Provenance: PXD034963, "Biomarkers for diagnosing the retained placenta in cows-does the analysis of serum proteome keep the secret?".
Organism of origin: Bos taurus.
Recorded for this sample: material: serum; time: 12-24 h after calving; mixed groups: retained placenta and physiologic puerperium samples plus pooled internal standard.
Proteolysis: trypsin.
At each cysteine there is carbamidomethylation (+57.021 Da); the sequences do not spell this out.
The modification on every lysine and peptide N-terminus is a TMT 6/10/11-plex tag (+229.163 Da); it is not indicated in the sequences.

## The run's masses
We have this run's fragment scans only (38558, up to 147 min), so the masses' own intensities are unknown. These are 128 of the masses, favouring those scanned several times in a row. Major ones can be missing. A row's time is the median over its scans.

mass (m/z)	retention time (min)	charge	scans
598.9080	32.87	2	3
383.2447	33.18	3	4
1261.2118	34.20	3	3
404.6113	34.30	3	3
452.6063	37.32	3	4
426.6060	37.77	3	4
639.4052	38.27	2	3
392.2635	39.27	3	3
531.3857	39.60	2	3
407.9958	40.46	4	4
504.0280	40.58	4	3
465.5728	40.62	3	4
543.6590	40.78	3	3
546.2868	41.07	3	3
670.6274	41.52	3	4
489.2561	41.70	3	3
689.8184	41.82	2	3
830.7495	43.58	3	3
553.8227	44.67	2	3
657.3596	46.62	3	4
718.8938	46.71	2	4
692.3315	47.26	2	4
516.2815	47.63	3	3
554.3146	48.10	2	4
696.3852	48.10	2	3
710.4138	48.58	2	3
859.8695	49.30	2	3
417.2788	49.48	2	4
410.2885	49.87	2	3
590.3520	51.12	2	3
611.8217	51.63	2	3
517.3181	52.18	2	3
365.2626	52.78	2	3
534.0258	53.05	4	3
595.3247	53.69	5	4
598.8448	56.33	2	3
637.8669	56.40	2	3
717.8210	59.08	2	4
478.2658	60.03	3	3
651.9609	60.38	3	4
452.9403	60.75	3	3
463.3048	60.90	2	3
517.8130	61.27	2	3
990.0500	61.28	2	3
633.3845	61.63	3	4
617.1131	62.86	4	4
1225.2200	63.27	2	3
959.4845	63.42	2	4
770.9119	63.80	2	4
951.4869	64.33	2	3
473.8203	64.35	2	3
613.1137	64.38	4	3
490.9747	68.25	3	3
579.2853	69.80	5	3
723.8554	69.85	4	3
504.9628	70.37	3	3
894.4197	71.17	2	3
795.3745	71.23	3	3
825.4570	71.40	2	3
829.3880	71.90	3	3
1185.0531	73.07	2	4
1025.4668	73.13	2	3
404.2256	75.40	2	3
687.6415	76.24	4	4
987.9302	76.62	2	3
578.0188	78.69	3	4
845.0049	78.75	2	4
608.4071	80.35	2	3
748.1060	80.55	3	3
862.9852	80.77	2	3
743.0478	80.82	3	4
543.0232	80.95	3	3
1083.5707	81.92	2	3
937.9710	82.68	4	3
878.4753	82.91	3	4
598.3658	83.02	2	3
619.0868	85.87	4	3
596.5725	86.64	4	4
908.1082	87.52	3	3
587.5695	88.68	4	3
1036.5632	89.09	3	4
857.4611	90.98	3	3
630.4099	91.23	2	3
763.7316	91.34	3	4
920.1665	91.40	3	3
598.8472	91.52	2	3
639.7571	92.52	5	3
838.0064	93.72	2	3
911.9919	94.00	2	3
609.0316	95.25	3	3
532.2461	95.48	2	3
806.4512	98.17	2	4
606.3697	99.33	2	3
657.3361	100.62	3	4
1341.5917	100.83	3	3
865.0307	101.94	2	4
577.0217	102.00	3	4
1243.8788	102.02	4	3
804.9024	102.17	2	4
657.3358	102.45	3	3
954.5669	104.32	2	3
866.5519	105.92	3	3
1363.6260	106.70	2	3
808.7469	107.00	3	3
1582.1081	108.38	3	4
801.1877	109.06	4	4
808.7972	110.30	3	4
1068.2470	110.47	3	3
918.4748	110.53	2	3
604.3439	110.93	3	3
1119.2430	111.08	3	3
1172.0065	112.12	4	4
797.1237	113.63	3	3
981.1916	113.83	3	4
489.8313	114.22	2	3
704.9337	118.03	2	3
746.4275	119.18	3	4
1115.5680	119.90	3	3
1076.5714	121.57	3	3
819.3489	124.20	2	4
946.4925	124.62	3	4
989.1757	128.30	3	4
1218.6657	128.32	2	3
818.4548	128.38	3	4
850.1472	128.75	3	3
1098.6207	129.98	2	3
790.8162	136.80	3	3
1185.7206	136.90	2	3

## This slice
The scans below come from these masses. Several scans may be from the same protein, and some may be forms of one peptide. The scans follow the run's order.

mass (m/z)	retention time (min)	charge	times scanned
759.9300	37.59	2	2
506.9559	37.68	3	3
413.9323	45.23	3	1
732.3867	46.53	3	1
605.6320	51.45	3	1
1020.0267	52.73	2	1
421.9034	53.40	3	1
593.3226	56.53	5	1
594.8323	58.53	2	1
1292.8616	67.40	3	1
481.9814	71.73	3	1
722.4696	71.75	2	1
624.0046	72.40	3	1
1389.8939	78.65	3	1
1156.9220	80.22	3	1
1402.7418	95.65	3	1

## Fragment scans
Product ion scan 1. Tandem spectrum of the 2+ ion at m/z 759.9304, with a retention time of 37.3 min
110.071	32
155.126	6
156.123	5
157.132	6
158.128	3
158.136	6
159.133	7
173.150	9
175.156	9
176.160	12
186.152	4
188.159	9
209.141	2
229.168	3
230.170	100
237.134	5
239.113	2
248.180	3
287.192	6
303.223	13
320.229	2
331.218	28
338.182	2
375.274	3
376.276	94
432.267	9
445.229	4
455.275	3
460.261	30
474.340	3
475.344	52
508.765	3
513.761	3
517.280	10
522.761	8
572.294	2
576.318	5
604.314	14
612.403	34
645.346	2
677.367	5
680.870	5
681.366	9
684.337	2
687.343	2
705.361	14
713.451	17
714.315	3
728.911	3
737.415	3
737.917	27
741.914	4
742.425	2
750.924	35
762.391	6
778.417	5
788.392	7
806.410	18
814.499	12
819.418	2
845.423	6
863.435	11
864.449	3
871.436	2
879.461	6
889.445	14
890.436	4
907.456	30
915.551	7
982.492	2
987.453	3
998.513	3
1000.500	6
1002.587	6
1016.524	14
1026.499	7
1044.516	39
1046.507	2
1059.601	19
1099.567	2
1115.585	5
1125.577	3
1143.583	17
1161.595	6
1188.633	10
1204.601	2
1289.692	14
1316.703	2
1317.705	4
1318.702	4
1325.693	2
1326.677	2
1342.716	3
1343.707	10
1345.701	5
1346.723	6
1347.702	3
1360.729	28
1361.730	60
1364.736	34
Assigned peaks: 110.071: immonium H | 209.141: int(HV-CO) | 230.170: intact tag | 237.134: int(HV) | 239.113: int(TH) | 303.223: a1 | 331.218: b1 | 338.182: int(THV) | 376.276: y1 | 432.267: a2 | 460.261: b2 | 475.344: y2 | 513.761: b8-H2O(2+) | 517.280: b3 | 522.761: b8(2+) | 572.294: b9(2+) | 576.318: a4 | 604.314: b4 | 612.403: y3 | 677.367: a5 | 705.361: b5 | 713.451: y4 | 750.924: parent-H2O(2+) | 778.417: a6 | 788.392: b6-H2O | 806.410: b6 | 814.499: y5 | 879.461: a7 | 889.445: b7-H2O | 907.456: b7 | 915.551: y6 | 1016.524: a8 | 1026.499: b8-H2O | 1044.516: b8 | 1059.601: y8 | 1115.585: a9 | 1125.577: b9-H2O | 1143.583: b9 | 1188.633: y9
Interpretation: TEGSTTTHVK
Assignment confidence: high, 99%
Protein: a variant or close relative of Kininogen-1 (KNG1, P01044)

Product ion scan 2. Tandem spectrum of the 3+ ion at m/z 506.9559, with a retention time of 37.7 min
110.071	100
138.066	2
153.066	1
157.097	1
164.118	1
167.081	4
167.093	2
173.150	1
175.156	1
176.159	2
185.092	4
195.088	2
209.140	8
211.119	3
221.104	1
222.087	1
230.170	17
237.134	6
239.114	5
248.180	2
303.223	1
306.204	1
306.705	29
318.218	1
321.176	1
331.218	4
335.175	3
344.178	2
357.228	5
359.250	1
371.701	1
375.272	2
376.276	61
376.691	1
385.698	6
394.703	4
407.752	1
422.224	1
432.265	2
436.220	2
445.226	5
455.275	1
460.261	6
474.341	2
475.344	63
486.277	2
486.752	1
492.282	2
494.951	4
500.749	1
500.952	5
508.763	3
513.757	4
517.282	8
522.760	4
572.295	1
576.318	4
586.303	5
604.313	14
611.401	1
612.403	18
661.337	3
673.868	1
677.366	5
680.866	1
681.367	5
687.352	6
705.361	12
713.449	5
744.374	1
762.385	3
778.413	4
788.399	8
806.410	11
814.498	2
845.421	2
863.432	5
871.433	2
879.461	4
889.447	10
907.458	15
Same neutral mass as scan 1, at another charge and at about the same time. The peaks in common include scan 1's b7, b8(2+), b9(2+), y1, y2, y3, y4 and y5.
Assigned peaks: 110.071: immonium H | 209.140: int(HV-CO) | 211.119: int(TH-CO) | 221.104: int(TH-H2O) | 230.170: intact tag | 237.134: int(HV) | 239.114: int(TH) | 303.223: a1 | 306.705: y3(2+) | 331.218: b1 | 357.228: y4(2+) | 359.250: y1-NH3 | 376.276: y1 | 407.752: y5(2+) | 432.265: a2 | 460.261: b2 | 475.344: y2 | 500.952: parent-H2O(3+) | 513.757: b8-H2O(2+) | 517.282: b3 | 522.760: b8(2+) | 572.295: b9(2+) | 576.318: a4 | 586.303: b4-H2O | 604.313: b4 | 612.403: y3 | 677.366: a5 | 687.352: b5-H2O | 705.361: b5 | 713.449: y4 | 778.413: a6 | 788.399: b6-H2O | 806.410: b6 | 814.498: y5 | 879.461: a7 | 889.447: b7-H2O | 907.458: b7
Interpretation: TEGSTTTHVK
Assignment confidence: high, 99%
Protein: a variant or close relative of Kininogen-1 (KNG1, P01044)

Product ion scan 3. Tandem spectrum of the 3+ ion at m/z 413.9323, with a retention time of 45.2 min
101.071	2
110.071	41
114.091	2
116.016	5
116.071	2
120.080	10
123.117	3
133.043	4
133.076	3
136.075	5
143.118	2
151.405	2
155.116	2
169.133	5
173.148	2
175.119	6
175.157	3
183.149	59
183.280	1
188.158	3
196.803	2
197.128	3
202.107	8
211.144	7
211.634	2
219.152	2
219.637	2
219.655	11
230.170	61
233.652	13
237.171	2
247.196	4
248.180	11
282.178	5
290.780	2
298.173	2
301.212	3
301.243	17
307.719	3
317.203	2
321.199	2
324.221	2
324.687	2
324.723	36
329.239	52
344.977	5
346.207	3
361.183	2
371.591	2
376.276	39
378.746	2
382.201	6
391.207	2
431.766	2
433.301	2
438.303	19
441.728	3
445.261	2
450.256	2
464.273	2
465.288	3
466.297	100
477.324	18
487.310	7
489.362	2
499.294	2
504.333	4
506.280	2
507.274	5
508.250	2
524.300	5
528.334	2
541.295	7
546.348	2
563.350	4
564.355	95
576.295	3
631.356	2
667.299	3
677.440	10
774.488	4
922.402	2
Assigned peaks: 110.071: immonium H | 183.149: int(PI-CO) | 211.144: int(PI) | 230.170: intact tag | 233.652: b2(2+) | 282.178: b3(2+) | 301.243: a1 | 329.239: b1 | 376.276: y1 | 378.746: y5-H2O(2+) | 438.303: a2 | 466.297: b2 | 477.324: y2 | 546.348: y3-H2O | 563.350: b3 | 564.355: y3 | 677.440: y4 | 774.488: y5
Interpretation: VHPISTK
Assignment confidence: high, 98%
Protein: Kininogen-1 (KNG1, P01044) (or a close relative)

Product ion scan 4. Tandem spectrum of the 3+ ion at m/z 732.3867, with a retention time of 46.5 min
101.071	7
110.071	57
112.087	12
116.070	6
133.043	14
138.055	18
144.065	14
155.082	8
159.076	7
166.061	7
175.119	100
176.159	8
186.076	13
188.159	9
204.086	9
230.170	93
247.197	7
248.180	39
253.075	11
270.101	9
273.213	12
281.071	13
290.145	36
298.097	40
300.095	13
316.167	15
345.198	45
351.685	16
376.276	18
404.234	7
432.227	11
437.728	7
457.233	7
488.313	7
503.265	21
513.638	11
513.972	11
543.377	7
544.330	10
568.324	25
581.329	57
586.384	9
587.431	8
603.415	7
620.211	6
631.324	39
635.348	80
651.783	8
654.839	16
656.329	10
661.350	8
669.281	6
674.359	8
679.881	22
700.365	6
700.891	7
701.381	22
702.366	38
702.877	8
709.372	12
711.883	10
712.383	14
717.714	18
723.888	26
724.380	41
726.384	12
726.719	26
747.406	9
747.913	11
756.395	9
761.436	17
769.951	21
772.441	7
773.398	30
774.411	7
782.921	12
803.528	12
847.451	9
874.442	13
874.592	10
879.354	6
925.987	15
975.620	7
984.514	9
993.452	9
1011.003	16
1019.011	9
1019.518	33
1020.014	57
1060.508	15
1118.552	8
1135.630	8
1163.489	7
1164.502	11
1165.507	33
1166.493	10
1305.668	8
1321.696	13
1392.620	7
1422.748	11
Assigned peaks: 101.071: immonium Q | 112.087: immonium R-NH3 | 133.043: immonium C(cam) | 175.119: y1 | 230.170: intact tag | 345.198: b1 | 404.234: a2 | 432.227: b2 | 488.313: y7(2+) | 503.265: b3 | 568.324: y8(2+) | 586.384: y3-NH3 | 603.415: y3 | 631.324: b4 | 661.350: y10(2+) | 702.366: b5 | 702.877: y11-H2O(2+) | 711.883: y11(2+) | 712.383: y11(2+) 13C | 726.384: parent-H2O(3+) | 726.719: parent-NH3(3+) | 747.406: y12(2+) | 747.913: y12(2+) 13C | 773.398: b6 | 774.411: y13-NH3(2+) | 782.921: y13(2+) | 803.528: y5 | 874.442: b7 | 925.987: y16(2+) | 975.620: y7 | 1011.003: b16(2+) | 1060.508: b9 | 1135.630: y8 | 1321.696: y10 | 1392.620: b12 | 1422.748: y11
Interpretation: DSAQAATGECTATVAKR
Assignment confidence: high, 99%
Protein: Kininogen-1 (KNG1, P01044)

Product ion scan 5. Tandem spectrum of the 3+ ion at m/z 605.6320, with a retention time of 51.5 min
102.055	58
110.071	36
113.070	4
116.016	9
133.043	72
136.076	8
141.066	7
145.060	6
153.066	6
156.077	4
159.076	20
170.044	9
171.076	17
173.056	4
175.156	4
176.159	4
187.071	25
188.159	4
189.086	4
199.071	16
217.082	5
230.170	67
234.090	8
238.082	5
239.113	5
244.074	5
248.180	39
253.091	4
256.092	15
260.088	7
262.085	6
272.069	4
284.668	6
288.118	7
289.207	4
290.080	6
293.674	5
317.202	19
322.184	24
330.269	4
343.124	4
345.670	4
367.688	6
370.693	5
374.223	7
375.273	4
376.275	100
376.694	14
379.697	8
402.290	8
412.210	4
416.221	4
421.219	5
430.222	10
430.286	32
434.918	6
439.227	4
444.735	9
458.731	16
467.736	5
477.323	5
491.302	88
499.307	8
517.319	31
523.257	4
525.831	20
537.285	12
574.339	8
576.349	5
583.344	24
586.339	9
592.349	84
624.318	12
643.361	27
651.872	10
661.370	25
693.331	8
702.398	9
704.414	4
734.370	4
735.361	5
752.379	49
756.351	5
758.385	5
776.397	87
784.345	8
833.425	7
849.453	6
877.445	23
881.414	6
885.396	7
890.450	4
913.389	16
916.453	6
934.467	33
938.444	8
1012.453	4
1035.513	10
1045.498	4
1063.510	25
Assigned peaks: 102.055: immonium E | 133.043: immonium C(cam) | 141.066: int(TG-H2O) | 145.060: int(SG) | 159.076: int(TG) | 173.056: int(GD) | 187.071: int(GE) | 189.086: int(DT-CO) | 199.071: int(DT-H2O) | 217.082: int(DT) | 230.170: intact tag | 234.090: int(CT-CO) | 244.074: int(CT-H2O) | 260.088: int(SGD) | 262.085: int(CT) | 272.069: int(EC-H2O) | 288.118: int(TGE) | 289.207: a1 | 290.080: int(EC) | 317.202: b1 | 367.688: y4-H2O(2+) | 376.275: y1 | 376.694: y4(2+) | 402.290: a2 | 430.286: b2 | 491.302: y2 | 499.307: b3-H2O | 517.319: b3 | 574.339: y3-H2O | 586.339: b4-H2O | 592.349: y3 | 643.361: b5-H2O | 661.370: b5 | 734.370: y4-H2O | 752.379: y4 | 758.385: b6-H2O | 776.397: b6 | 849.453: a7 | 877.445: b7 | 881.414: y5 | 916.453: b8-H2O | 934.467: b8 | 938.444: y6 | 1035.513: a9 | 1045.498: b9-H2O | 1063.510: b9
Interpretation: SLSSGDTGECTDK
Assignment confidence: high, 99%
Protein: Kininogen-1 (KNG1, P01044) (or a close relative)

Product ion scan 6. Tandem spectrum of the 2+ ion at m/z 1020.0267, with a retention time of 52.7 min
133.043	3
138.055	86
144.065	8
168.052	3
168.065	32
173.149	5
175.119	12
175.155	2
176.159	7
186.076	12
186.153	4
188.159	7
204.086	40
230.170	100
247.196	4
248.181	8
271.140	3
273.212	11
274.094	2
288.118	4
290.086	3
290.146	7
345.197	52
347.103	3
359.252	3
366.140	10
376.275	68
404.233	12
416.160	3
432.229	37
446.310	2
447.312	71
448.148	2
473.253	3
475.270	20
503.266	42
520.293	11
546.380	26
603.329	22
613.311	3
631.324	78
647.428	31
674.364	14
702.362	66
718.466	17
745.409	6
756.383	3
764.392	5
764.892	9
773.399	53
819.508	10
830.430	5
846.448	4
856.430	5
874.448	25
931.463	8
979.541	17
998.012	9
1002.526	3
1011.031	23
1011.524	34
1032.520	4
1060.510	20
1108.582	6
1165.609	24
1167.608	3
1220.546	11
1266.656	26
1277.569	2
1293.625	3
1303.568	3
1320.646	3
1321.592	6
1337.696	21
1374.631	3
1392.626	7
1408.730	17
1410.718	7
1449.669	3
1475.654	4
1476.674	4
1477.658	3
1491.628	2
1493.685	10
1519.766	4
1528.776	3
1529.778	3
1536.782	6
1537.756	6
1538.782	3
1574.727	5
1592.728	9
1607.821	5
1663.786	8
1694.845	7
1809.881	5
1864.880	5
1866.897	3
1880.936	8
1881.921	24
Relative to scan 4, the neutral mass is about 156.10 Da lighter. Recurring here: scan 4's b2, b3, b4, b5, b6, b7, b9 and b12. Moved by the same mass: scan 4's y3 to 447.312 (y2 here), y5 to 647.428 (y4 here), y7 to 819.508 (y6 here), y8 to 979.541 (y7 here), y10 to 1165.609 (y9 here).
Assigned peaks: 133.043: immonium C(cam) | 230.170: intact tag | 271.140: int(AQA) | 288.118: int(TGE) | 345.197: b1 | 347.103: int(GEC) | 359.252: y1-NH3 | 376.275: y1 | 404.233: a2 | 432.229: b2 | 447.312: y2 | 448.148: int(TGEC) | 475.270: a3 | 503.266: b3 | 546.380: y3 | 603.329: a4 | 613.311: b4-H2O | 631.324: b4 | 647.428: y4 | 674.364: a5 | 702.362: b5 | 718.466: y5 | 745.409: a6 | 773.399: b6 | 819.508: y6 | 846.448: a7 | 856.430: b7-H2O | 874.448: b7 | 931.463: b8 | 979.541: y7 | 1011.031: parent-H2O(2+) | 1011.524: parent-H2O(2+) 13C | 1032.520: a9 | 1060.510: b9 | 1108.582: y8 | 1165.609: y9 | 1220.546: b10 | 1266.656: y10 | 1303.568: b11-H2O | 1321.592: b11 | 1337.696: y11 | 1392.626: b12 | 1408.730: y12 | 1475.654: b13-H2O | 1493.685: b13 | 1519.766: y13-NH3 | 1536.782: y13 | 1574.727: b14-H2O | 1592.728: b14 | 1607.821: y14 | 1663.786: b15 | 1694.845: y15
Interpretation: DSAQAATGECTATVAK
Assignment confidence: high, 99%
Protein: Kininogen-1 (KNG1, P01044)

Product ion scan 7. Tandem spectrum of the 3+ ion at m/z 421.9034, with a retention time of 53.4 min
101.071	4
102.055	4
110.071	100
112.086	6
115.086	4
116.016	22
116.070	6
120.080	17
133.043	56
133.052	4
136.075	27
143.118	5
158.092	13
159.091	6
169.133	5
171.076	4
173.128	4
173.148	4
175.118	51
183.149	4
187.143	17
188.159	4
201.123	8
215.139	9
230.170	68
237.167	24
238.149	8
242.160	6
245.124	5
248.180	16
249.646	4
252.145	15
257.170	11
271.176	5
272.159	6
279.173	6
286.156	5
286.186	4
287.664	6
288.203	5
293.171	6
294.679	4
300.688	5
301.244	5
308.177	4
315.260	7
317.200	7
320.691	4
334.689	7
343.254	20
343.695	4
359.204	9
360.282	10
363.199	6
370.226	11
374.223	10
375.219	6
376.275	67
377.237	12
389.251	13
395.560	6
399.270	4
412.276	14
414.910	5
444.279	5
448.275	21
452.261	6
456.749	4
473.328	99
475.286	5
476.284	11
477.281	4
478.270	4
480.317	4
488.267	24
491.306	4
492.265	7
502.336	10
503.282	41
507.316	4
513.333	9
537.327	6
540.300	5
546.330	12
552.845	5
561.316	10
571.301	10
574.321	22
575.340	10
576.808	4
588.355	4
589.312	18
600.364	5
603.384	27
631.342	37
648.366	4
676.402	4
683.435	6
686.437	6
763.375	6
Assigned peaks: 133.043: immonium C(cam) | 230.170: intact tag | 237.167: y2(2+) | 315.260: a1 | 343.254: b1 | 376.275: y1 | 473.328: y2 | 475.286: a2 | 503.282: b2 | 546.330: a3 | 574.321: b3 | 631.342: b4
Interpretation: LCAGCPK
Assignment confidence: high, 98%
Protein: Kininogen-1 (KNG1, P01044)

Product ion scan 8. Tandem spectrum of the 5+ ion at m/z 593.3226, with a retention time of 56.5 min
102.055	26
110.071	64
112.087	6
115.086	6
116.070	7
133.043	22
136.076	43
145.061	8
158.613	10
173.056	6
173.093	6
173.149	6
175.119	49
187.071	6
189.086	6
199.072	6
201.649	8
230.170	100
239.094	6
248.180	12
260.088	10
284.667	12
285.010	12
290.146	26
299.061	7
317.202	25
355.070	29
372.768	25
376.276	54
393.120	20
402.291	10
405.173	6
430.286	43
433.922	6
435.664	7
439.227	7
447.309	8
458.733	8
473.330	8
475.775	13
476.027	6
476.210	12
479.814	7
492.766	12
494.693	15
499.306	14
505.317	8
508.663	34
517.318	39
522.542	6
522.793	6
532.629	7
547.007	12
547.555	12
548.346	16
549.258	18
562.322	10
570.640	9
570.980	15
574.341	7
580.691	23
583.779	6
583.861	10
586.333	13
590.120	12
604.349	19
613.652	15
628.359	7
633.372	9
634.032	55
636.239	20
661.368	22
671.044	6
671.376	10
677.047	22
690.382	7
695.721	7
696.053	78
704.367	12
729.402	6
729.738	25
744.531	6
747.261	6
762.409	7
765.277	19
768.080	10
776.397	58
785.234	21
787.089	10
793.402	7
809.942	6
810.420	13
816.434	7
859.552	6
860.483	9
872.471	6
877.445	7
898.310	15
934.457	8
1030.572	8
Compared with scan 5, the neutral mass is about 1147.70 Da heavier. The peaks in common include scan 5's b1, b2, b3, b5, b6, b7 and b8.
Assigned peaks: 102.055: immonium E | 110.071: immonium H | 112.087: immonium R-NH3 | 133.043: immonium C(cam) | 145.061: int(SG) | 173.056: int(GD) | 175.119: y1 | 187.071: int(GE) | 230.170: intact tag | 260.088: int(SGD) | 317.202: b1 | 372.768: y4(2+) | 402.291: a2 | 430.286: b2 | 479.814: y6(2+) | 499.306: b3-H2O | 508.663: y9(3+) | 517.318: b3 | 547.007: y10(3+) | 548.346: y7(2+) | 574.341: int(TDK) | 580.691: y11(3+) | 583.861: y8(2+) | 586.333: b4-H2O | 604.349: b4 | 633.372: a5 | 634.032: y12(3+) | 661.368: b5 | 677.047: y13(3+) | 696.053: y14(3+) | 729.738: y15(3+) | 744.531: y4 | 768.080: y16(3+) | 776.397: b6 | 787.089: y17(3+) | 859.552: y5 | 877.445: b7 | 934.457: b8
Interpretation: SLSSGDTGECTDKAHVDVKLR
Assignment confidence: high, 99%
Protein: Kininogen-1 (KNG1, P01044) (or a close relative)

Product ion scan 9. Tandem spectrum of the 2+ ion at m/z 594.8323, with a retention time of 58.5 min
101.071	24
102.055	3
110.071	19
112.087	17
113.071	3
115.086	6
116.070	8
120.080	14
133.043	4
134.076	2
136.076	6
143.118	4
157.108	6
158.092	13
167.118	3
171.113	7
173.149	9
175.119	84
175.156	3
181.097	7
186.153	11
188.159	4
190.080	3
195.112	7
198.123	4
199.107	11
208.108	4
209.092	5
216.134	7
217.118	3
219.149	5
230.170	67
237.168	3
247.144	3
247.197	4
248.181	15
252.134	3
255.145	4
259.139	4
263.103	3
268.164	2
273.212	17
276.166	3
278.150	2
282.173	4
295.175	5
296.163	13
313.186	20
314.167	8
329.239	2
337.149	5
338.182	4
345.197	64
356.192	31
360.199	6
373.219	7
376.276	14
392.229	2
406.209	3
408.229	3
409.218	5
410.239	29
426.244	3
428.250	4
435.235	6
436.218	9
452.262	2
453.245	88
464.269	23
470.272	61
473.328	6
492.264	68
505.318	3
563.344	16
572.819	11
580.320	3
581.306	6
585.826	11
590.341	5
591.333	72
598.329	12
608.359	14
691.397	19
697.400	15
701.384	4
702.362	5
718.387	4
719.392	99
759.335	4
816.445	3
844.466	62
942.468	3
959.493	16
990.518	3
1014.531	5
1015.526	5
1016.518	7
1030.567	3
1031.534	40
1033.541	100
Assigned peaks: 101.071: immonium Q | 112.087: immonium R-NH3 | 120.080: immonium F | 157.108: y1-H2O | 158.092: y1-NH3 | 167.118: int(PP-CO) | 171.113: int(PT-CO) | 175.119: y1 | 181.097: int(PT-H2O) | 195.112: int(PP) | 199.107: int(PT) | 219.149: int(FV-CO) | 230.170: intact tag | 247.144: int(FV) | 259.139: y2-NH3 | 276.166: y2 | 345.197: b1 | 356.192: y3-NH3 | 373.219: y3 | 452.262: y4-H2O | 453.245: y4-NH3 | 464.269: a2 | 470.272: y4 | 492.264: b2 | 563.344: a3 | 580.320: y5-H2O | 581.306: y5-NH3 | 585.826: parent-H2O(2+) | 591.333: b3 | 598.329: y5 | 691.397: a4 | 697.400: y6 | 701.384: b4-H2O | 702.362: b4-NH3 | 719.392: b4 | 816.445: b5 | 844.466: y7
Interpretation: DFVQPPTR
Assignment confidence: high, 99%
Protein: Kininogen-1 (KNG1, P01044)

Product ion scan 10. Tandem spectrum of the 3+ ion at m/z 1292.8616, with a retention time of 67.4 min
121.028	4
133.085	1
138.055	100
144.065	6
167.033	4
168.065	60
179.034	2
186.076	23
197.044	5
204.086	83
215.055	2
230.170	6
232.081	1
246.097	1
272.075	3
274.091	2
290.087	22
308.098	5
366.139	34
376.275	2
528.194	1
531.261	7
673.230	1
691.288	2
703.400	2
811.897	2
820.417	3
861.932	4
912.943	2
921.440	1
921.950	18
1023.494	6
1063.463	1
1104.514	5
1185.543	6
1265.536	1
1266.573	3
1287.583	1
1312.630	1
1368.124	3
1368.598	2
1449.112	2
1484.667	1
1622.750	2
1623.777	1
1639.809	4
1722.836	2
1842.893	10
Assigned peaks: 138.055: HexNAc fragment oxonium | 144.065: HexNAc fragment oxonium | 168.065: HexNAc-2H2O oxonium | 186.076: HexNAc-H2O oxonium | 204.086: HexNAc oxonium | 230.170: intact tag | 290.087: NeuGc-H2O oxonium | 308.098: NeuGc oxonium | 366.139: HexHexNAc oxonium | 376.275: y1 | 528.194: Hex2HexNAc oxonium | 531.261: b3 | 691.288: b4 | 820.417: Y0(2+) | 921.950: Y1(2+) | 1023.494: Y2(2+) | 1063.463: b7 | 1104.514: Y3(2+) | 1185.543: Y4(2+) | 1266.573: Y5(2+) | 1639.809: Y0 | 1842.893: Y1
Interpretation: EGDCPFQSN(+2236.76)K
Assignment confidence: fairly high, 90%
Protein: Kininogen-1 (KNG1, P01044) (or a close relative)

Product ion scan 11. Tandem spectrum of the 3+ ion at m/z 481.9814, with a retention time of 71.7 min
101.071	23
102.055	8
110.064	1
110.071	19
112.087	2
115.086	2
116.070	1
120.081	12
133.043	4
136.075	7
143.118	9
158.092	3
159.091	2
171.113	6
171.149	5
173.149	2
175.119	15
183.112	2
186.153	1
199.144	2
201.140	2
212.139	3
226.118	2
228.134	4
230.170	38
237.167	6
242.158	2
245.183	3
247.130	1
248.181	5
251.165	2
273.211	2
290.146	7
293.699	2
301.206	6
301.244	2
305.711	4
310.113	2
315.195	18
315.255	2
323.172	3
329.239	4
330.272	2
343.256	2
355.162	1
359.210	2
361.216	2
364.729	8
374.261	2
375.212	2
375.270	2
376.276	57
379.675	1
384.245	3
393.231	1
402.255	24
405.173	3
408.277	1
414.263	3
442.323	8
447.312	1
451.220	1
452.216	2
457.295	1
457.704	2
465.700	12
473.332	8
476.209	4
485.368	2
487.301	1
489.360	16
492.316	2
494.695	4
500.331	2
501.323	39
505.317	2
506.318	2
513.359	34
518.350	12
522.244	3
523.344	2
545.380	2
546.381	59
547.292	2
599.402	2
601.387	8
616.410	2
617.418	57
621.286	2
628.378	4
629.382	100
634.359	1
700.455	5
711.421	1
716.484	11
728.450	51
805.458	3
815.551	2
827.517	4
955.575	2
Assigned peaks: 101.071: immonium Q | 143.118: int(VA-CO) | 171.113: int(VA) | 171.149: int(VV-CO) | 199.144: int(VV) | 228.134: int(VQ) | 230.170: intact tag | 245.183: y2(2+) | 273.211: a1 | 301.206: b1 | 374.261: a2 | 376.276: y1 | 384.245: b2-H2O | 402.255: b2 | 408.277: y6(2+) | 473.332: a3 | 489.360: y2 | 501.323: b3 | 546.381: y3 | 601.387: a4 | 617.418: y4 | 629.382: b4 | 700.455: a5 | 711.421: b5-NH3 | 716.484: y5 | 728.450: b5 | 815.551: y6 | 827.517: b6 | 955.575: b8
Interpretation: ATVQVVAGLK
Assignment confidence: high, 99%
Protein: Kininogen-1 (KNG1, P01044)

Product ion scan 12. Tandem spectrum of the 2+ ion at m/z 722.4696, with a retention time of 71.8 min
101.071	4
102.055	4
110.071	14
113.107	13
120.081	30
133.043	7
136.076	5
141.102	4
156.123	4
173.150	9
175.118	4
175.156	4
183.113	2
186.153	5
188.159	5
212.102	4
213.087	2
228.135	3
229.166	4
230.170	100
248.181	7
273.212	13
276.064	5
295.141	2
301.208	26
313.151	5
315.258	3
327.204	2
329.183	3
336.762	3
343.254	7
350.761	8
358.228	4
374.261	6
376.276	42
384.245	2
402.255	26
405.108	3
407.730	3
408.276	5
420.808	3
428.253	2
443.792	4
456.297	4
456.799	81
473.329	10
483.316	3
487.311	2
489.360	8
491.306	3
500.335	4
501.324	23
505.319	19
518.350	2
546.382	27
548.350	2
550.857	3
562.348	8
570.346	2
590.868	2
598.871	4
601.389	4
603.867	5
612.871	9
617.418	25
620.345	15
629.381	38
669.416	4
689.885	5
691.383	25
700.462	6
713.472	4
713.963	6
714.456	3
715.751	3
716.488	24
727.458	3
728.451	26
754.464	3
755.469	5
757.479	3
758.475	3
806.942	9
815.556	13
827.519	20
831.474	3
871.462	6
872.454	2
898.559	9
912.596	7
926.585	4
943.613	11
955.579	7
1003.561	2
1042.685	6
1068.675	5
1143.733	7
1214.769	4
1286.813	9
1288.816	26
The same neutral mass as scan 11, at another charge and at about the same time. The peaks in common include scan 11's b6, b8, y1, y2, y3, y4, y5 and y6.
Assigned peaks: 101.071: immonium Q | 228.135: int(VQ) | 230.170: intact tag | 273.212: a1 | 301.208: b1 | 327.204: int(VQV) | 329.183: int(TVQ) | 374.261: a2 | 376.276: y1 | 384.245: b2-H2O | 402.255: b2 | 428.253: int(TVQV) | 473.329: a3 | 483.316: b3-H2O | 489.360: y2 | 501.324: b3 | 546.382: y3 | 601.389: a4 | 617.418: y4 | 629.381: b4 | 713.963: parent-NH3(2+) | 716.488: y5 | 728.451: b5 | 815.556: y6 | 827.519: b6 | 898.559: b7 | 926.585: y7-NH3 | 943.613: y7 | 955.579: b8 | 1042.685: y8 | 1143.733: y9
Interpretation: ATVQVVAGLK
Assignment confidence: high, 99%
Protein: Kininogen-1 (KNG1, P01044)

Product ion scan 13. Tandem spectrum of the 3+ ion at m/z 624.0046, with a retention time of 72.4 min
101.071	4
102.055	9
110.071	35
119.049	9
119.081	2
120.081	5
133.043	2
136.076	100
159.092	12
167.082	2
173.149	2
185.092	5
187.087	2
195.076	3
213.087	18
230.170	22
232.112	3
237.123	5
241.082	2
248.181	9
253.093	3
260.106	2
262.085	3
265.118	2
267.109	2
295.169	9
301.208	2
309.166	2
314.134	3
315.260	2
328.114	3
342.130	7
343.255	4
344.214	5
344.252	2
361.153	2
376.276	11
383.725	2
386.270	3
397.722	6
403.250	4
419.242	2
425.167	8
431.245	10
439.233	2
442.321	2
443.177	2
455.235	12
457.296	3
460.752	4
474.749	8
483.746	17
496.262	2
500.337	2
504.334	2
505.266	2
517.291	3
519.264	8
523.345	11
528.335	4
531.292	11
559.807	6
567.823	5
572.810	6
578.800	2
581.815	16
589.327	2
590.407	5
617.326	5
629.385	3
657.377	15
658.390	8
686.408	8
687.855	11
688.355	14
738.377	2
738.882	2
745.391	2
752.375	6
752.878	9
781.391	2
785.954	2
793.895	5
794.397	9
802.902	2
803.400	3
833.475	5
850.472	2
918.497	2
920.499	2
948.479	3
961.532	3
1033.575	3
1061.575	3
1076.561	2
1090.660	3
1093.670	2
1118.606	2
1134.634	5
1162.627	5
Assigned peaks: 102.055: immonium E | 110.071: immonium H | 120.081: immonium F | 136.076: immonium Y | 230.170: intact tag | 253.093: int(HD) | 267.109: int(EH) | 315.260: a1 | 343.255: b1 | 376.276: y1 | 397.722: b5(2+) | 455.235: b6(2+) | 457.296: b2 | 483.746: b7(2+) | 500.337: a3 | 519.264: b8(2+) | 523.345: y2 | 528.335: b3 | 629.385: a4 | 657.377: b4 | 686.408: y3 | 833.475: y4 | 948.479: b7-H2O | 961.532: y6 | 1076.561: y7
Interpretation: LNAEHDGAFYFK
Assignment confidence: high, 99%
Protein: Kininogen-1 (KNG1, P01044)

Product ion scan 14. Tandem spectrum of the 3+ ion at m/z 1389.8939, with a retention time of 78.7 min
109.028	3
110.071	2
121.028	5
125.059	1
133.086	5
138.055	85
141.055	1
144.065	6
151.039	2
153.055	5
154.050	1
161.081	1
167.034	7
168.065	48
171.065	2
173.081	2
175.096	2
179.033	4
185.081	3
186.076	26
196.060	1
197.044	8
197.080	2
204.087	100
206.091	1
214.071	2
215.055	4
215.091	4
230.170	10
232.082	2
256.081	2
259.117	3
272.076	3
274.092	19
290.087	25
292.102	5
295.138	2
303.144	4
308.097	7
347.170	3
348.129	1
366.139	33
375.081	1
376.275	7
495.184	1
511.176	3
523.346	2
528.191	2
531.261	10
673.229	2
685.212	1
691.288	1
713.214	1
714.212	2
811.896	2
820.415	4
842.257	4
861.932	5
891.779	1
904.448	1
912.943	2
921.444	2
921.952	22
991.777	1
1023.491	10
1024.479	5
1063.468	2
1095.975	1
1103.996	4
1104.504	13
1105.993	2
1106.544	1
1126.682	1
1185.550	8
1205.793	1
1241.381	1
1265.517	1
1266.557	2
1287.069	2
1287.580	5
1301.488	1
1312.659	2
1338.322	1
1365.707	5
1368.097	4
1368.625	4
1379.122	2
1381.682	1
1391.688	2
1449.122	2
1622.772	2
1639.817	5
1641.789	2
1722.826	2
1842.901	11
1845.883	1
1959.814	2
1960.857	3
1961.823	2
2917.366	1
Assigned peaks: 138.055: HexNAc fragment oxonium | 144.065: HexNAc fragment oxonium | 168.065: HexNAc-2H2O oxonium | 186.076: HexNAc-H2O oxonium | 204.087: HexNAc oxonium | 230.170: intact tag | 274.092: NeuAc-H2O oxonium | 290.087: NeuGc-H2O oxonium | 292.102: NeuAc oxonium | 308.097: NeuGc oxonium | 366.139: HexHexNAc oxonium | 376.275: y1 | 528.191: Hex2HexNAc oxonium | 531.261: b3 | 691.288: b4 | 820.415: Y0(2+) | 921.952: Y1(2+) | 1023.491: Y2(2+) | 1063.468: b7 | 1104.504: Y3(2+) | 1185.550: Y4(2+) | 1266.557: Y5(2+) | 1639.817: Y0 | 1842.901: Y1
Interpretation: EGDCPFQSN(+2527.86)K
Assignment confidence: fairly high, 90%
Protein: Kininogen-1 (KNG1, P01044) (or a close relative)

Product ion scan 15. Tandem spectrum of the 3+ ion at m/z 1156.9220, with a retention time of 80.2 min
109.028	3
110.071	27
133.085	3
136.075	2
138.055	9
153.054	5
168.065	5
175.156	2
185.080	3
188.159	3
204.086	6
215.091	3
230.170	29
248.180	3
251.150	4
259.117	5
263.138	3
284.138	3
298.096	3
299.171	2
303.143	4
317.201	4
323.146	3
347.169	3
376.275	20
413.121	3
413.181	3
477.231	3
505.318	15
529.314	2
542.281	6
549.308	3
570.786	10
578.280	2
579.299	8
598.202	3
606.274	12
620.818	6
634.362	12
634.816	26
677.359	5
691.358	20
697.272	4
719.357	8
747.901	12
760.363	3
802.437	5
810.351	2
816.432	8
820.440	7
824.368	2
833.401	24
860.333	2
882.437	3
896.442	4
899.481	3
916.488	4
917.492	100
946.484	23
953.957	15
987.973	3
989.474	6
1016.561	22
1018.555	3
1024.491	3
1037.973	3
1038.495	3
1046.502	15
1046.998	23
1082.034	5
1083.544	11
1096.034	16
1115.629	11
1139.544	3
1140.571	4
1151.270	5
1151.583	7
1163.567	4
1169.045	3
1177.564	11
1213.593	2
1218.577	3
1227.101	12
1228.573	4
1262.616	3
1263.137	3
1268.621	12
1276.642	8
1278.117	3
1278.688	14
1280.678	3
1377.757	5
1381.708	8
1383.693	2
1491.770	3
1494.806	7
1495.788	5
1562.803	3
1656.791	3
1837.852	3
Assigned peaks: 110.071: immonium H | 136.075: immonium Y | 230.170: intact tag | 251.150: int(IH) | 263.138: int(VY) | 284.138: int(PW) | 298.096: int(HC) | 299.171: int(GQI) | 317.201: b1 | 323.146: int(HGQ) | 376.275: y1 | 413.121: int(HCD) | 413.181: int(PWE) | 477.231: b2 | 505.318: y2 | 542.281: b7(2+) | 549.308: y7-H2O(2+) | 570.786: b8(2+) | 578.280: a3 | 606.274: b3 | 634.362: y3 | 634.816: b9(2+) | 691.358: b10(2+) | 719.357: b4 | 747.901: b11(2+) | 802.437: y4-H2O | 816.432: b12(2+) | 820.440: y4 | 833.401: b5 | 896.442: b13(2+) | 899.481: y5-H2O | 917.492: y5 | 946.484: b6 | 953.957: b14(2+) | 987.973: y14(2+) | 989.474: b15(2+) | 1016.561: y6 | 1046.502: b16(2+) | 1046.998: b16(2+) 13C | 1083.544: b7 | 1096.034: b17(2+) | 1115.629: y7 | 1140.571: b8 | 1169.045: b18-NH3(2+) | 1177.564: b18(2+) | 1218.577: b19-NH3(2+) | 1227.101: b19(2+) | 1268.621: b9 | 1276.642: b20(2+) | 1278.688: y8 | 1377.757: y9 | 1381.708: b10 | 1494.806: b11
Interpretation: SCEINIHGQILHCDANVYVVPWEEK
Assignment confidence: high, 99%
Protein: Kininogen-1 (KNG1, P01044) (or a close relative)

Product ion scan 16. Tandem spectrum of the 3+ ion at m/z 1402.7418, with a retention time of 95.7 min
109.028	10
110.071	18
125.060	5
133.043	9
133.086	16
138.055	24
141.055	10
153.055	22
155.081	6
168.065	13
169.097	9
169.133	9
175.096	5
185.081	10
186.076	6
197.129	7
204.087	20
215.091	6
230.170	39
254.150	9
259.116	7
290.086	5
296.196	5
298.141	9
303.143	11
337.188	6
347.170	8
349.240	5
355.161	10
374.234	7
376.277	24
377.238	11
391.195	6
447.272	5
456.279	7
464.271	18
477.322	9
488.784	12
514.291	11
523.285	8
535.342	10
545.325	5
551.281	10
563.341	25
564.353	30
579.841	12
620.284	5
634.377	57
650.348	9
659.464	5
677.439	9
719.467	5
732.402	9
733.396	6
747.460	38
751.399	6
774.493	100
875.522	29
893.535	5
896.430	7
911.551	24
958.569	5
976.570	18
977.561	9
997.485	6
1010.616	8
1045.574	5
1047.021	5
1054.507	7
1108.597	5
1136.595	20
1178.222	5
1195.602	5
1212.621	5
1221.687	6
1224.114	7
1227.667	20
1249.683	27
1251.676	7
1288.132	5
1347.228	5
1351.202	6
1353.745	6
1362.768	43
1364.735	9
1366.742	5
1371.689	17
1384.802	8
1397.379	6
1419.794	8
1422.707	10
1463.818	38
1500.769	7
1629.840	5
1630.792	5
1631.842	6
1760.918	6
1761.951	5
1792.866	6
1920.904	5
Assigned peaks: 110.071: immonium H | 133.043: immonium C(cam) | 155.081: int(GP) | 169.097: int(PA) | 169.133: int(PV-CO) | 197.129: int(PV) | 230.170: intact tag | 254.150: int(GPV) | 296.196: int(PVV) | 298.141: int(PAE) | 349.240: a1 | 355.161: int(PAEG) | 376.277: y1 | 377.238: b1 | 447.272: y6-H2O(2+) | 456.279: y6(2+) | 464.271: b2 | 477.322: y2 | 535.342: a3 | 545.325: b3-H2O | 551.281: int(PAEGPV) | 563.341: b3 | 564.353: y3 | 634.377: b4 | 677.439: y4 | 719.467: a5 | 747.460: b5 | 774.493: y5 | 875.522: b6 | 893.535: y6-H2O | 911.551: y6 | 958.569: b7-H2O | 976.570: b7 | 1010.616: y7 | 1047.021: y16(2+) | 1108.597: a8 | 1136.595: b8 | 1221.687: a9 | 1227.667: y9 | 1249.683: b9 | 1362.768: b10 | 1371.689: y23(2+) | 1463.818: b11 | 1500.769: y11 | 1629.840: y12 | 1760.918: b14 | 1792.866: y13
Interpretation: FSVAIQTCLITPAEGPVVTAQYECLGCVHPISTK isolated at M+1
Assignment confidence: high, 99%
Protein: Kininogen-1 (KNG1, P01044) (or a close relative)

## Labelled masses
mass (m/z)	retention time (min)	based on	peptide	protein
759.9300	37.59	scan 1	TEGSTTTHVK	a variant or close relative of KNG1
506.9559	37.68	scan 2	TEGSTTTHVK	a variant or close relative of KNG1
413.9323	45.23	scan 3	VHPISTK	KNG1 (or a close relative)
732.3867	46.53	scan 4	DSAQAATGECTATVAKR	KNG1
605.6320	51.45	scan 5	SLSSGDTGECTDK	KNG1 (or a close relative)
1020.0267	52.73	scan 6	DSAQAATGECTATVAK	KNG1
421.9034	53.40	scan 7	LCAGCPK	KNG1
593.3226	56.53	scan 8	SLSSGDTGECTDKAHVDVKLR	KNG1 (or a close relative)
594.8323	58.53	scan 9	DFVQPPTR	KNG1
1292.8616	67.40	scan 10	EGDCPFQSN(+2236.76)K	KNG1 (or a close relative)
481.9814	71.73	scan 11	ATVQVVAGLK	KNG1
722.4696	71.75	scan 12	ATVQVVAGLK	KNG1
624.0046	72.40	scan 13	LNAEHDGAFYFK	KNG1
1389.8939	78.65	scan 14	EGDCPFQSN(+2527.86)K	KNG1 (or a close relative)
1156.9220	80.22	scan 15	SCEINIHGQILHCDANVYVVPWEEK	KNG1 (or a close relative)
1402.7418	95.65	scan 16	FSVAIQTCLITPAEGPVVTAQYECLGCVHPISTK isolated at M+1	KNG1 (or a close relative)

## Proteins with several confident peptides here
- Scans 1, 2, 3, 4, 5, 6, 7, 8, 9, 10, 11, 12, 13, 14, 15 and 16: 13 peptides of Kininogen-1 (KNG1, P01044) or of its close relatives.